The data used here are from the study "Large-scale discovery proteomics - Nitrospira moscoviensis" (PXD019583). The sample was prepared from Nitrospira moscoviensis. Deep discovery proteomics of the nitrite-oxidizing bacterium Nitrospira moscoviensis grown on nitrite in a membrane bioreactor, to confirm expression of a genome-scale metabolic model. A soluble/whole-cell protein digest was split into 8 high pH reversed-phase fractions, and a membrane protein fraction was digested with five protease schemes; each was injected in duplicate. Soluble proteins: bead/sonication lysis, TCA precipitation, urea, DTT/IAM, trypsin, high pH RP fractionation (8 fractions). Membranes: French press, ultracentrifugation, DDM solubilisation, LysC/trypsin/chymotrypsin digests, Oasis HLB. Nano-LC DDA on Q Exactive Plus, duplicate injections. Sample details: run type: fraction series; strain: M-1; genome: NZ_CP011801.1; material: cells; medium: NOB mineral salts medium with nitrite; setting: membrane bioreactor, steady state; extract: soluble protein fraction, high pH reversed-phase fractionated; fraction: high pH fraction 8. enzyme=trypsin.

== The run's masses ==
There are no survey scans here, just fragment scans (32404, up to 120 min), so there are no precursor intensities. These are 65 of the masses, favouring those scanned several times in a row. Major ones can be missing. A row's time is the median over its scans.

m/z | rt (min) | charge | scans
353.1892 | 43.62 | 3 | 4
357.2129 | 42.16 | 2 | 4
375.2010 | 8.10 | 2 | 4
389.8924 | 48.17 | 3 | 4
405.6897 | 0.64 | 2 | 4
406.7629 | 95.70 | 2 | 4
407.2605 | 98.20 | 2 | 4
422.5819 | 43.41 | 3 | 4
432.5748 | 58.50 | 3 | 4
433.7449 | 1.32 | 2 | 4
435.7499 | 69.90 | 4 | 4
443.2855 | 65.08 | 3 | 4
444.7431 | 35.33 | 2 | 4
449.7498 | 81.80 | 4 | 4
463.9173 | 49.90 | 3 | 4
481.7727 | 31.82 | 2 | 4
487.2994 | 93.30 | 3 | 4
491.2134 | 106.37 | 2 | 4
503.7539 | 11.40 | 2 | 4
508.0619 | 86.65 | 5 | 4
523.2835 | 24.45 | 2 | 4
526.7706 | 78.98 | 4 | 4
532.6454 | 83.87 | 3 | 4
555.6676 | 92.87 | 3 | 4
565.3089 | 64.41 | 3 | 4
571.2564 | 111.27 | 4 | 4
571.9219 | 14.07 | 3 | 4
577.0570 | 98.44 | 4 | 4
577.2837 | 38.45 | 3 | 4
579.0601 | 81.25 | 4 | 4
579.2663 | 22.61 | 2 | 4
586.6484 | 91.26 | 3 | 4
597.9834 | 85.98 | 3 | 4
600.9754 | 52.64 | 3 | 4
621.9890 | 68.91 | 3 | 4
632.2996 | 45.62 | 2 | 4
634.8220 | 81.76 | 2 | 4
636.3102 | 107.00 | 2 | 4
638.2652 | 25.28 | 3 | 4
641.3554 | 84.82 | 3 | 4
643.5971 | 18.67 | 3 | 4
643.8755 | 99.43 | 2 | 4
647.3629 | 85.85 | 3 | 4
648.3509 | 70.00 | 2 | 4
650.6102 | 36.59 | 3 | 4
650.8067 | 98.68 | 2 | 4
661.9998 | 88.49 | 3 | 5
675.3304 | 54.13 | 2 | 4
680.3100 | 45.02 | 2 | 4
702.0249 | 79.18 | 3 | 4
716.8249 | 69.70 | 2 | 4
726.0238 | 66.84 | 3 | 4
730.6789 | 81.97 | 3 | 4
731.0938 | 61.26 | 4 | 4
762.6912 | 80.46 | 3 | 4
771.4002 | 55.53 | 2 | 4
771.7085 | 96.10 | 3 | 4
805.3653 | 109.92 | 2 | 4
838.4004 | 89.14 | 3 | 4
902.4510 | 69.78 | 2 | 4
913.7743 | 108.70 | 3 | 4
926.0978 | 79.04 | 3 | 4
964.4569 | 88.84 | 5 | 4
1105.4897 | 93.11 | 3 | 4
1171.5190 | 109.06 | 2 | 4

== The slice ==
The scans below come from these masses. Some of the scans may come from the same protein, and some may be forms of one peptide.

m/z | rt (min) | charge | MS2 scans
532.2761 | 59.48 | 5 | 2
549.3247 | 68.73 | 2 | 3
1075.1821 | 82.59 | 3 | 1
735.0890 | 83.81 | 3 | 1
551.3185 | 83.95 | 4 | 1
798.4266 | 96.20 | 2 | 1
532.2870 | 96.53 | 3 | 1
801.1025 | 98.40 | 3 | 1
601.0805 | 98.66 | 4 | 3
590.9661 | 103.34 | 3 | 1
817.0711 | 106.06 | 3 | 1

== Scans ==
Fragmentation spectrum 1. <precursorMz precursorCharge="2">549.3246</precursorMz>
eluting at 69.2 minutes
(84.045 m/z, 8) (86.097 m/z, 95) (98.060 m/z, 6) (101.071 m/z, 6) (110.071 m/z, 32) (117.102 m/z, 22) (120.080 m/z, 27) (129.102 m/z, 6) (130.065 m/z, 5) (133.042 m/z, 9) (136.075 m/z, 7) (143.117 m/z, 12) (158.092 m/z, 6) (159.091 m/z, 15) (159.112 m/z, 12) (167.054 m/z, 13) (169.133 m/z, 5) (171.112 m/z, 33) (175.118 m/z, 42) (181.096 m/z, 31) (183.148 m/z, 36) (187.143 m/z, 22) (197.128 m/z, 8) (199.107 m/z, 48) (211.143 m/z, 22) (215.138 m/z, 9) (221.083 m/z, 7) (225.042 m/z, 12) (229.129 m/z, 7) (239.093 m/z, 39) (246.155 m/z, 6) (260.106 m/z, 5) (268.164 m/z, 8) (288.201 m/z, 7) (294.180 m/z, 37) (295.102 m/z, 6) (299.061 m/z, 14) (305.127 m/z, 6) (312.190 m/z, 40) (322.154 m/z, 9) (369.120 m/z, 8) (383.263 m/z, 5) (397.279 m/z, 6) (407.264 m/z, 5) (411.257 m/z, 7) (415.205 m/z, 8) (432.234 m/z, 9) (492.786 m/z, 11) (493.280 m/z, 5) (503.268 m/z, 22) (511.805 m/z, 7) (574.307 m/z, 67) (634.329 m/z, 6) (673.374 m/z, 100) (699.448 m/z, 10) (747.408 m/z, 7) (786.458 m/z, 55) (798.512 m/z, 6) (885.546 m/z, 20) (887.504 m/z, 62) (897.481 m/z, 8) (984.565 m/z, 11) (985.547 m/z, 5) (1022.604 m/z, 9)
Labelled peaks:
* 175.12 = y1
* 246.16 = y2
* 432.23 = y3
* 503.27 = y4
* 574.31 = y5
* 673.37 = y6
* 786.46 = y7
* 887.50 = y8
* 984.57 = y9
* 492.79 = y9++
* 211.14 = b2
* 312.19 = b3
* 158.09 = y1-NH3
* 229.13 = y2-NH3
* 415.21 = y3-NH3
* 294.18 = b3-H2O
* 407.26 = b4-H2O
* 183.15 = a2
* 143.12 = int. VA-CO
* 171.11 = int. VA
* 181.10 = int. PT-H2O
* 187.14 = int. TI-CO
* 197.13 = int. TI-H2O
* 199.11 = int. PT
* 215.14 = int. TI
* 411.26 = int. PTIV
* 86.10 = imm. L/I
* 159.09 = imm. W
Peptide: LPTIVAAWAR
Confidence: high, 99%
Other candidates: none
Protein: Citrate synthase (gltA, A0A0K2GD35)

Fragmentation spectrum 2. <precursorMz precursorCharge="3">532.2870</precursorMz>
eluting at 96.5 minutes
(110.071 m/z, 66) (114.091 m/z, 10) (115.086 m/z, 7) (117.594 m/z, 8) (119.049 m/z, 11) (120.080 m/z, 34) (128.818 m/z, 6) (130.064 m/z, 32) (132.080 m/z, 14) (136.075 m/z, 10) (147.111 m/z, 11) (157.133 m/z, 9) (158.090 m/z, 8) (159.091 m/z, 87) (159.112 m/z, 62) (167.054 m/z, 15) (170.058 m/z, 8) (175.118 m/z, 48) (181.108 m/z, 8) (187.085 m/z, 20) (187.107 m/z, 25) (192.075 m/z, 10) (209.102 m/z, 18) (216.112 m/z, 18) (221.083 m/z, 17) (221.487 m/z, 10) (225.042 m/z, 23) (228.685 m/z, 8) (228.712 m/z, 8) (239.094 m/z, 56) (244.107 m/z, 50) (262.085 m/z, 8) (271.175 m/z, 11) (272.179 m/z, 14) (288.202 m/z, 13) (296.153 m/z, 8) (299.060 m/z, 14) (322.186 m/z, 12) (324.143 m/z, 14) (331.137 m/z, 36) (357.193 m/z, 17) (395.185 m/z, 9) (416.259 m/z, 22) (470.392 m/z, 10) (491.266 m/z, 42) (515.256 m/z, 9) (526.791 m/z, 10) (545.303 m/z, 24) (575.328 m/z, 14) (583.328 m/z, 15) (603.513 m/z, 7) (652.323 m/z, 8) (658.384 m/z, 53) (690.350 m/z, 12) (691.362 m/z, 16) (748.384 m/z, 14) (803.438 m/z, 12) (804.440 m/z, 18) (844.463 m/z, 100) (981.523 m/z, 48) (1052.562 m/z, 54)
Labelled peaks:
* 175.12 = y1
* 288.20 = y2
* 416.26 = y3
* 545.30 = y4
* 658.38 = y5
* 844.46 = y6
* 981.52 = y7
* 491.27 = y7++
* 1052.56 = y8
* 526.79 = y8++
* 583.33 = y9++
* 748.38 = y12++
* 187.11 = b2
* 158.09 = y1-NH3
* 271.18 = y2-NH3
* 159.11 = a2
* 181.11 = int. AH-CO
* 209.10 = int. AH
* 216.11 = int. GW-CO
* 244.11 = int. GW
* 322.19 = int. LAH
* 324.14 = int. HW
* 331.14 = int. SGW
* 357.19 = int. GWL
* 110.07 = imm. H
* 159.09 = imm. W
Peptide: VSGWLAHWLEQLR
Confidence: high, 99%
Other candidates: none
Protein: Citrate synthase (gltA, A0A0K2GD35)

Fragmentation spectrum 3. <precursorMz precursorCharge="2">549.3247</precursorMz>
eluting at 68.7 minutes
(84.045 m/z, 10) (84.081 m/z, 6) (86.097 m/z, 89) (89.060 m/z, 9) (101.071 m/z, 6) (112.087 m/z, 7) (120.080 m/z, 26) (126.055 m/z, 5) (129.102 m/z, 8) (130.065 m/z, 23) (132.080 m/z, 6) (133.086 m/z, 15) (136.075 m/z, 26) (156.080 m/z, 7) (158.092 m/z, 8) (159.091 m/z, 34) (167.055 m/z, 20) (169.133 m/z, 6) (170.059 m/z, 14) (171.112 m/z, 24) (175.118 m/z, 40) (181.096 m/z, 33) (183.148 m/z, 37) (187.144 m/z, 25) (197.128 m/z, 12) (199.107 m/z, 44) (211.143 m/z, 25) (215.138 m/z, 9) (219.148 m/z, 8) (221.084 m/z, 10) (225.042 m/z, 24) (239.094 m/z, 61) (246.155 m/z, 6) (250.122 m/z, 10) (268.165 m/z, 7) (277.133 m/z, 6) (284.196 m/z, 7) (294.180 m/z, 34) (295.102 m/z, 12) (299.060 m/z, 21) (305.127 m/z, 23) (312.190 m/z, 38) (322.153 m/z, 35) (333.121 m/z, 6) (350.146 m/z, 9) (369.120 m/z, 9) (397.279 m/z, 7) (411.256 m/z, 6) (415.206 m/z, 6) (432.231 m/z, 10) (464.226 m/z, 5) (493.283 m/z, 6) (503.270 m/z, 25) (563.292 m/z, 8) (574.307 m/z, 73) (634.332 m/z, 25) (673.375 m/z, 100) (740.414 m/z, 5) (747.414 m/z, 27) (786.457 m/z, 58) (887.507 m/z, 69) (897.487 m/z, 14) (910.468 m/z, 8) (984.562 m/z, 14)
Same precursor as scan 1 and at about the same time. Recurring here: scan 1's y2, y3, y4, y5, y6, y7, y8 and y9.
Labelled peaks:
* 175.12 = y1
* 246.16 = y2
* 432.23 = y3
* 503.27 = y4
* 574.31 = y5
* 673.38 = y6
* 786.46 = y7
* 887.51 = y8
* 984.56 = y9
* 211.14 = b2
* 312.19 = b3
* 158.09 = y1-NH3
* 415.21 = y3-NH3
* 294.18 = b3-H2O
* 183.15 = a2
* 284.20 = a3
* 171.11 = int. VA
* 181.10 = int. PT-H2O
* 187.14 = int. TI-CO
* 197.13 = int. TI-H2O
* 199.11 = int. PT
* 215.14 = int. TI
* 411.26 = int. PTIV
* 86.10 = imm. L/I
* 112.09 = imm. R-NH3
* 159.09 = imm. W
Peptide: LPTIVAAWAR
Confidence: high, 99%
Other candidates: none
Protein: Citrate synthase (gltA, A0A0K2GD35)
Probably co-isolated: WYLAVTMGR (2+, m/z 548.78): b2 350.15, y4 464.23, y5 563.29, y6 634.33, y7 747.41

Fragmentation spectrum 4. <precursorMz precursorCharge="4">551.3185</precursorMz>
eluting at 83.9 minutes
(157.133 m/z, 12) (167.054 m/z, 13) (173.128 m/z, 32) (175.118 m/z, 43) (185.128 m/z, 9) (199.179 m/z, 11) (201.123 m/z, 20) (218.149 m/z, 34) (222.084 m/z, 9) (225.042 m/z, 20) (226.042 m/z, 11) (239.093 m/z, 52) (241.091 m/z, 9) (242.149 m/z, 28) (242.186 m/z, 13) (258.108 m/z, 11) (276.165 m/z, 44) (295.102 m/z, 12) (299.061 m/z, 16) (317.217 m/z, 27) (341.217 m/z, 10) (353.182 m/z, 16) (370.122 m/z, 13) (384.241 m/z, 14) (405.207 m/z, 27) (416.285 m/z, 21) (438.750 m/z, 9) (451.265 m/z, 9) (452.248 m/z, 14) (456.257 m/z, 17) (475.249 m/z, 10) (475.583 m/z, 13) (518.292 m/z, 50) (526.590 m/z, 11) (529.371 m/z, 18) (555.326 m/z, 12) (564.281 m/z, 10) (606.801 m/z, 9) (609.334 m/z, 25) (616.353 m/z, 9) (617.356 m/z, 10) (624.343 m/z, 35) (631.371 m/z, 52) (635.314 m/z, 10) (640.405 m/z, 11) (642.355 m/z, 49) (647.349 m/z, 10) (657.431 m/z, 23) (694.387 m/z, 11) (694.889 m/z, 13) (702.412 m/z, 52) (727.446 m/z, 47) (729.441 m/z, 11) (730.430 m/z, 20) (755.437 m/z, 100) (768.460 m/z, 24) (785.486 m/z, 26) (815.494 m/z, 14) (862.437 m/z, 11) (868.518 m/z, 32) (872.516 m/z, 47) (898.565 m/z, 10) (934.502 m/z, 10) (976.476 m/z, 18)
Labelled peaks:
* 175.12 = y1
* 276.17 = y2
* 405.21 = y3
* 518.29 = y4
* 631.37 = y5
* 702.41 = y6
* 815.49 = y7
* 872.52 = y8
* 242.19 = b2
* 438.75 = b8++
* 609.33 = b11++
* 694.39 = b13++
* 242.15 = int. GLA
* 635.31 = int. PSHLEA
* 694.89 = b13++ isotope
Peptide: LKPSHLEALNNLGLALLETR
Confidence: high, 99%
Other candidates: none
Protein: Uncharacterized protein (NITMOv2_3243, A0A0K2GFA2)

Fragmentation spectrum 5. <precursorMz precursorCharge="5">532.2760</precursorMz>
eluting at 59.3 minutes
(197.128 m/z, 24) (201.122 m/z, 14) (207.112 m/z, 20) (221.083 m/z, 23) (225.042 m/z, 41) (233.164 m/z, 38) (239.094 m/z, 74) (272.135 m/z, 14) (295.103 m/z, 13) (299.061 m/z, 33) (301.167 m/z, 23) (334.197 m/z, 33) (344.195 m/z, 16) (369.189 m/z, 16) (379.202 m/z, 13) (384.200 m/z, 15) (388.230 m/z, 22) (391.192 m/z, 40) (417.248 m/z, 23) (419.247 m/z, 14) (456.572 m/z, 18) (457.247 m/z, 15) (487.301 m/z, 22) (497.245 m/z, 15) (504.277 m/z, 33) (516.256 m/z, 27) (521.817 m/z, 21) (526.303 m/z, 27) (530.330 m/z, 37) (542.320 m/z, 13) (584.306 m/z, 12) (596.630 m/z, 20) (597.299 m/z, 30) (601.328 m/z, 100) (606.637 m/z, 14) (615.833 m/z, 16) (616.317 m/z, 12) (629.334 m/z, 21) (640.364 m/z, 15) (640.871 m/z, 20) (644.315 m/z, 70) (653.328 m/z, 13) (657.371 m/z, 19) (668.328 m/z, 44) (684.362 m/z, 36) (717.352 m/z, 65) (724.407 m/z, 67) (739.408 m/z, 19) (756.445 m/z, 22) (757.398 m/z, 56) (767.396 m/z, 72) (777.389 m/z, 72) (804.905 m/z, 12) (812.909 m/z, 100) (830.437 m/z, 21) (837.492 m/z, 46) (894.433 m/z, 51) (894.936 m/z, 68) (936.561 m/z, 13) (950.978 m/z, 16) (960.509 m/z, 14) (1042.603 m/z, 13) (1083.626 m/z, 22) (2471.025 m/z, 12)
Labelled peaks:
* 391.19 = y3
* 504.28 = y4
* 601.33 = y5
* 301.17 = y5++
* 960.51 = y8
* 615.83 = y10++
* 684.36 = y11++
* 456.57 = y11+++
* 777.39 = y13++
* 812.91 = y14++
* 894.43 = y15++
* 596.63 = y15+++
* 950.98 = y16++
* 629.33 = b5
* 757.40 = b6
* 379.20 = b6++
* 653.33 = b16+++
* 584.31 = y5-NH3
* 233.16 = a2
* 369.19 = int. RPD
* 497.25 = int. RPDQ
* 516.26 = int. FRPD
* 894.94 = y15++ isotope
Peptide: LFRPDQIYAGEHNRPYVPLSER
Confidence: high, 99%
Other candidates: none
Protein: Citrate synthase (gltA, A0A0K2GD35)
Probably co-isolated: KGQPVFVLGHLLER (3+, m/z 531.65): y4 530.33, b6 657.37, y6 724.41, y7 837.49, y8 936.56, y9 1083.63

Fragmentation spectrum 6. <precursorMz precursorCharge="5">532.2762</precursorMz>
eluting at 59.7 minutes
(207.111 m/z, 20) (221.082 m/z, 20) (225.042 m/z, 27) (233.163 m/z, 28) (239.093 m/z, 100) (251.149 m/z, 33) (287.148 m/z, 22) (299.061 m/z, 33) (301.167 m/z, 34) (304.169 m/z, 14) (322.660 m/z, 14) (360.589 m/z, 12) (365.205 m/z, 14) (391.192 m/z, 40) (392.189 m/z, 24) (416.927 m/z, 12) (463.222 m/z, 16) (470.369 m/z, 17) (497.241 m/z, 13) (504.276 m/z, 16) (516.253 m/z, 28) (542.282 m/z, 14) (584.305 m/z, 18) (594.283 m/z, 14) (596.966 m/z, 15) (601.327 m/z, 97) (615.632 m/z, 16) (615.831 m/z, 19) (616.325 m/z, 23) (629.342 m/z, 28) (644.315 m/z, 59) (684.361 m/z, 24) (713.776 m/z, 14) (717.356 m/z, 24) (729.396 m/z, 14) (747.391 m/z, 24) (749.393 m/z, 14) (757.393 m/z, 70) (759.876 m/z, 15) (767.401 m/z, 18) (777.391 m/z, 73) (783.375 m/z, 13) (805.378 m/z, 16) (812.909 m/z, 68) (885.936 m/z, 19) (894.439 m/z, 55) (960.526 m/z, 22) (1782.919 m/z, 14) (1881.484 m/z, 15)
Same precursor as scan 5 and at about the same time. The peaks in common include that scan's y4, y5, y5++, y10++, y11++, y13++, y14++ and y15++.
Labelled peaks:
* 391.19 = y3
* 504.28 = y4
* 601.33 = y5
* 301.17 = y5++
* 615.83 = y10++
* 684.36 = y11++
* 777.39 = y13++
* 812.91 = y14++
* 894.44 = y15++
* 629.34 = b5
* 757.39 = b6
* 584.31 = y5-NH3
* 885.94 = y15-NH3++
* 233.16 = a2
* 729.40 = a6
* 497.24 = int. RPDQ
* 516.25 = int. FRPD
Peptide: LFRPDQIYAGEHNRPYVPLSER
Confidence: high, 99%
Other candidates: none
Protein: Citrate synthase (gltA, A0A0K2GD35)

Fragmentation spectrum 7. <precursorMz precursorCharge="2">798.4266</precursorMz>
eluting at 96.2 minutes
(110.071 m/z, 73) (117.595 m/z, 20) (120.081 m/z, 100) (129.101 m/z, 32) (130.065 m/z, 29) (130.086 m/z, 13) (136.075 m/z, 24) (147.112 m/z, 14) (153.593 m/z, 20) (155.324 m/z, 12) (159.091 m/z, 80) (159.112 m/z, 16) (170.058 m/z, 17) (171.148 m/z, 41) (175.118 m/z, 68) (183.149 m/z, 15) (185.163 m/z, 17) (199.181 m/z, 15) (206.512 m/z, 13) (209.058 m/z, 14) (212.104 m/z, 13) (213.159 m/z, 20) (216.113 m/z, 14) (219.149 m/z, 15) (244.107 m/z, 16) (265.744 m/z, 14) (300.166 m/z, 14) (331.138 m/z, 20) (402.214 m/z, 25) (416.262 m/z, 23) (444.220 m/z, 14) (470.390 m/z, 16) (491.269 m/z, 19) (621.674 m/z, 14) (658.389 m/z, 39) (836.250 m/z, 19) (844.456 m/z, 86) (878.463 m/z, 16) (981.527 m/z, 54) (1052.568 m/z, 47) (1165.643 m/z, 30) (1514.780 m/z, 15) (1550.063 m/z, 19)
Labelled peaks:
* 175.12 = y1
* 416.26 = y3
* 658.39 = y5
* 844.46 = y6
* 981.53 = y7
* 491.27 = y7++
* 1052.57 = y8
* 1165.64 = y9
* 159.11 = a2
* 216.11 = int. GW-CO
* 244.11 = int. GW
* 331.14 = int. SGW
* 110.07 = imm. H
* 159.09 = imm. W
Peptide: VSGWLAHWLEQLR with an M+1 precursor
Confidence: high, 99%
Other candidates: none
Protein: Citrate synthase (gltA, A0A0K2GD35)

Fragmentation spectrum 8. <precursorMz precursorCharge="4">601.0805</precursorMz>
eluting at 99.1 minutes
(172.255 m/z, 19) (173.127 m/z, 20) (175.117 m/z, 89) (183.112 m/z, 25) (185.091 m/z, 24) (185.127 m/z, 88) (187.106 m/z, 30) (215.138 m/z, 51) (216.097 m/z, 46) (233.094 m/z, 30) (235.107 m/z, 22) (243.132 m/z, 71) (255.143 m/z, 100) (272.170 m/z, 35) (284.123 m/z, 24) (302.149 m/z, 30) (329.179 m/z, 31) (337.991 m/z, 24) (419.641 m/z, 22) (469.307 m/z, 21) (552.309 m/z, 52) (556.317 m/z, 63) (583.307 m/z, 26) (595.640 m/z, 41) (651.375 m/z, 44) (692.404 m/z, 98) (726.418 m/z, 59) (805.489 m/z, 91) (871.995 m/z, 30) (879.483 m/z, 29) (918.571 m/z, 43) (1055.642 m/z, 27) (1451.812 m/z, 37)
Labelled peaks:
* 175.12 = y1
* 692.40 = y6
* 805.49 = y7
* 918.57 = y8
* 1055.64 = y9
* 1451.81 = y13
* 726.42 = y13++
* 185.13 = b2
* 284.12 = int. PDA
Peptide: LALEMTPGHPDALHLLGLLAYR
Confidence: fairly high, 90%
Other candidates: none
Protein: Uncharacterized protein (NITMOv2_3243, A0A0K2GFA2)
Probably co-isolated: QSLHDVIQEVVTLYR (3+, m/z 600.66): b2 216.10, b3 329.18, y4 552.31, y5 651.38, y7 879.48

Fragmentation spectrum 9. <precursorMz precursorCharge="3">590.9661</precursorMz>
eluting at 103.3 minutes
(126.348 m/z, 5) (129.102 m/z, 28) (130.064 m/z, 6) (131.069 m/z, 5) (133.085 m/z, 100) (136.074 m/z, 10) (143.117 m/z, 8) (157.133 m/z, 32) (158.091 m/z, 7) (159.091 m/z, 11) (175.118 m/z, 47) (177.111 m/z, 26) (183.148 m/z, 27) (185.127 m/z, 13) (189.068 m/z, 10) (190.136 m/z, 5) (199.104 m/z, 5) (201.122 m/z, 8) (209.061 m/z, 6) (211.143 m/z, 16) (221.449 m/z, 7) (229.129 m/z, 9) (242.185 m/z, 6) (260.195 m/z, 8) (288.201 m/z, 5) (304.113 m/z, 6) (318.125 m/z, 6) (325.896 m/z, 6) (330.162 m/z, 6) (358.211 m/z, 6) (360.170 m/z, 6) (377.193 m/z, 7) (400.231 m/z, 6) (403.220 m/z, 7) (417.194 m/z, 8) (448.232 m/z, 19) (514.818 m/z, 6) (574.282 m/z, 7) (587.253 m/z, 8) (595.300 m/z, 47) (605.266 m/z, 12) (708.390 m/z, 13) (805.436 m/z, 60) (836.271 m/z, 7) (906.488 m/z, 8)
Labelled peaks:
* 175.12 = y1
* 377.19 = y3
* 448.23 = y4
* 595.30 = y5
* 708.39 = y6
* 805.44 = y7
* 403.22 = y7++
* 906.49 = y8
* 189.07 = b2
* 605.27 = b6
* 158.09 = y1-NH3
* 229.13 = y2-NH3
* 360.17 = y3-NH3
* 587.25 = b6-H2O
* 304.11 = int. STD
* 330.16 = int. TDL
* 358.21 = int. PLF
* 417.19 = int. ISTD
Peptide: MGISTDLFTPLFAMAR
Confidence: high, 99%
Other candidates: none
Protein: Citrate synthase (gltA, A0A0K2GD35)

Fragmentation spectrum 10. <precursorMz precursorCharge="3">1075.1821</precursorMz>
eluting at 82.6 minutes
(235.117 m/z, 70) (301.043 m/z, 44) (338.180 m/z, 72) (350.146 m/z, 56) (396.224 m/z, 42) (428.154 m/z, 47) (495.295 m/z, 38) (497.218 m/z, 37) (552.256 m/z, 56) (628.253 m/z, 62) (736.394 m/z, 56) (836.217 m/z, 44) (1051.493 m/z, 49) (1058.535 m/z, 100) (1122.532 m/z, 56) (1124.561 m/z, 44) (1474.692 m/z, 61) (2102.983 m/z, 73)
Labelled peaks:
* 338.18 = y2
* 736.39 = y6
* 1058.54 = y9
* 1474.69 = y13
* 1051.49 = y20++
* 235.12 = b2
* 350.15 = b3
* 497.22 = b4
* 628.25 = b5
* 1122.53 = b11
* 396.22 = int. PGLAG
Peptide: PHDFMPGLAGVPAATSSISDVDGQHGVLEYR
Confidence: fairly high, 90%
Other candidates: none
Protein: Citrate synthase (gltA, A0A0K2GD35)

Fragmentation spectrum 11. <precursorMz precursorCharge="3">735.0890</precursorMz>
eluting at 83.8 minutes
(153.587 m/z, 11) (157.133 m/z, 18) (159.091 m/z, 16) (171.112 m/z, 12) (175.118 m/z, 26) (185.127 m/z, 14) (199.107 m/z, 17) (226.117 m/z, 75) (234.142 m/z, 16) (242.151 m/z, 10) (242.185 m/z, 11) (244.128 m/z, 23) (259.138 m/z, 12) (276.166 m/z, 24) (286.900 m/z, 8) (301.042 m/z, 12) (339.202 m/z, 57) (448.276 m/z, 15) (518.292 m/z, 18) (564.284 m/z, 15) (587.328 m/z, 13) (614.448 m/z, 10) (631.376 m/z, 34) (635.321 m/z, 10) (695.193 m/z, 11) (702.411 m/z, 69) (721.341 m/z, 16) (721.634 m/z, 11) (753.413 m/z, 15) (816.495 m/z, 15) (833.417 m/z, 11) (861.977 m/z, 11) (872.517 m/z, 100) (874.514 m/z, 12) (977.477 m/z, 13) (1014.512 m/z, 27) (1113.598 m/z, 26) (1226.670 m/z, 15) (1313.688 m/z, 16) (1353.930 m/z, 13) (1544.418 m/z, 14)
Labelled peaks:
* 175.12 = y1
* 276.17 = y2
* 518.29 = y4
* 631.38 = y5
* 702.41 = y6
* 872.52 = y8
* 242.19 = b2
* 259.14 = y2-NH3
Peptide: LKPSHLEALNNLGLALLETR with an M+1 precursor
Confidence: fairly high, 90%
Other candidates: none
Protein: Uncharacterized protein (NITMOv2_3243, A0A0K2GFA2)

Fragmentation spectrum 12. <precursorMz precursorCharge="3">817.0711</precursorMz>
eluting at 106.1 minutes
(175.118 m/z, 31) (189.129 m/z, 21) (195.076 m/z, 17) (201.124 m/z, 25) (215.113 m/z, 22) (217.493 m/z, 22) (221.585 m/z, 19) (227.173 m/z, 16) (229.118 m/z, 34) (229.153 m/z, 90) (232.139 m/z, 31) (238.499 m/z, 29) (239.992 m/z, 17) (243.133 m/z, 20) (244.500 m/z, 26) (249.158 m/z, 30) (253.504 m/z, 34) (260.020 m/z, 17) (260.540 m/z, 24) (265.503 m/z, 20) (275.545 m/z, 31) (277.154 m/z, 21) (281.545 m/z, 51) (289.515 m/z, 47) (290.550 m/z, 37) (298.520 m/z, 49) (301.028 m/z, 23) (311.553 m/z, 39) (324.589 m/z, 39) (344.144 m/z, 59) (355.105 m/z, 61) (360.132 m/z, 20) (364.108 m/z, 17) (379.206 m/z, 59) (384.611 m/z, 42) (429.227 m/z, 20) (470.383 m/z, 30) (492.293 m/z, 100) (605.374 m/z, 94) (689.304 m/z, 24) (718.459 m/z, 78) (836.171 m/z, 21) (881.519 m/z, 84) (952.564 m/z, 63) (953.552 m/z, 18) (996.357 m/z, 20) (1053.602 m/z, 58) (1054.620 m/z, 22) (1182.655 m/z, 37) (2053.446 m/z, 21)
Labelled peaks:
* 175.12 = y1
* 232.14 = y2
* 379.21 = y3
* 492.29 = y4
* 605.37 = y5
* 718.46 = y6
* 881.52 = y7
* 952.56 = y8
* 1053.60 = y9
* 1182.66 = y10
* 229.12 = b2
* 344.14 = b3
* 215.11 = y2-NH3
* 201.12 = a2
* 227.17 = int. LL
* 243.13 = int. LE
* 249.16 = int. YL-CO
* 277.15 = int. YL
* 360.13 = int. C(+57.02)AQ
Peptide: VEDLC(+57.02)AQSSYLETAYLLLFGR with an M+1 precursor
Confidence: high, 98%
Other candidates: none
Protein: Citrate synthase (gltA, A0A0K2GD35)

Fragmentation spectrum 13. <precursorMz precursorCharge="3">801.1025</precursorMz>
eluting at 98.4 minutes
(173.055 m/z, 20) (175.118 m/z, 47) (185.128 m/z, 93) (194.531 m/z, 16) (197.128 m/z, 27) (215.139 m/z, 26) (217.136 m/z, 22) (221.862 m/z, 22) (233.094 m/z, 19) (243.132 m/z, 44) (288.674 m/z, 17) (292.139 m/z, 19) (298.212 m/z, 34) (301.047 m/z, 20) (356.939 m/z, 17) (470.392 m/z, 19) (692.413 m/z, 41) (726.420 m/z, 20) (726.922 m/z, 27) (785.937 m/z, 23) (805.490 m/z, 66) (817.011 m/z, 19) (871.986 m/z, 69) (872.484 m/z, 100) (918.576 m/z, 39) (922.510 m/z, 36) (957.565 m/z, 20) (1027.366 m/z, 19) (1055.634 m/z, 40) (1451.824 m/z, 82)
The same neutral mass as scan 8, in a different charge state. Shared peaks include scan 8's b2, y1, y6, y7, y8, y9, y13 and y13++.
Labelled peaks:
* 175.12 = y1
* 692.41 = y6
* 805.49 = y7
* 918.58 = y8
* 1055.63 = y9
* 1451.82 = y13
* 726.42 = y13++
* 871.99 = y16++
* 922.51 = y17++
* 185.13 = b2
* 298.21 = b3
* 785.94 = y14-H2O++
* 215.14 = int. LE-CO
* 233.09 = int. MT
* 243.13 = int. LE
* 292.14 = int. PGH
* 726.92 = y13++ isotope
* 872.48 = y16++ isotope
Peptide: LALEMTPGHPDALHLLGLLAYR
Confidence: fairly high, 90%
Other candidates: none
Protein: Uncharacterized protein (NITMOv2_3243, A0A0K2GFA2)

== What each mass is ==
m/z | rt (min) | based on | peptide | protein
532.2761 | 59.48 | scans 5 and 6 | LFRPDQIYAGEHNRPYVPLSER | gltA
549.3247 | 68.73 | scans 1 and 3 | LPTIVAAWAR | gltA
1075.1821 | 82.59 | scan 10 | PHDFMPGLAGVPAATSSISDVDGQHGVLEYR | gltA
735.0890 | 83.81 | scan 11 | LKPSHLEALNNLGLALLETR with an M+1 precursor | Uncharacterized protein (A0A0K2GFA2)
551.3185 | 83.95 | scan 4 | LKPSHLEALNNLGLALLETR | Uncharacterized protein (A0A0K2GFA2)
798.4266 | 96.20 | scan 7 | VSGWLAHWLEQLR with an M+1 precursor | gltA
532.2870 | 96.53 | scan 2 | VSGWLAHWLEQLR | gltA
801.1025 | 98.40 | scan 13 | LALEMTPGHPDALHLLGLLAYR | Uncharacterized protein (A0A0K2GFA2)
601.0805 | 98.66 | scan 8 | LALEMTPGHPDALHLLGLLAYR | Uncharacterized protein (A0A0K2GFA2)
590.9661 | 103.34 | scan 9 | MGISTDLFTPLFAMAR | gltA
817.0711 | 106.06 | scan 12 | VEDLC(+57.02)AQSSYLETAYLLLFGR with an M+1 precursor | gltA

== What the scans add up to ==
- Scans 1, 2, 3, 5, 6, 7, 9, 10 and 12: 6 peptides of Citrate synthase (gltA, A0A0K2GD35). These scans cover residues 2-32, 36-56, 130-139, 324-352 and 356-377 of its 377 residues.
- Scans 4, 8, 11 and 13: 2 peptides of Uncharacterized protein (NITMOv2_3243, A0A0K2GFA2). These scans cover residues 50-71 and 190-209 of its 565 residues.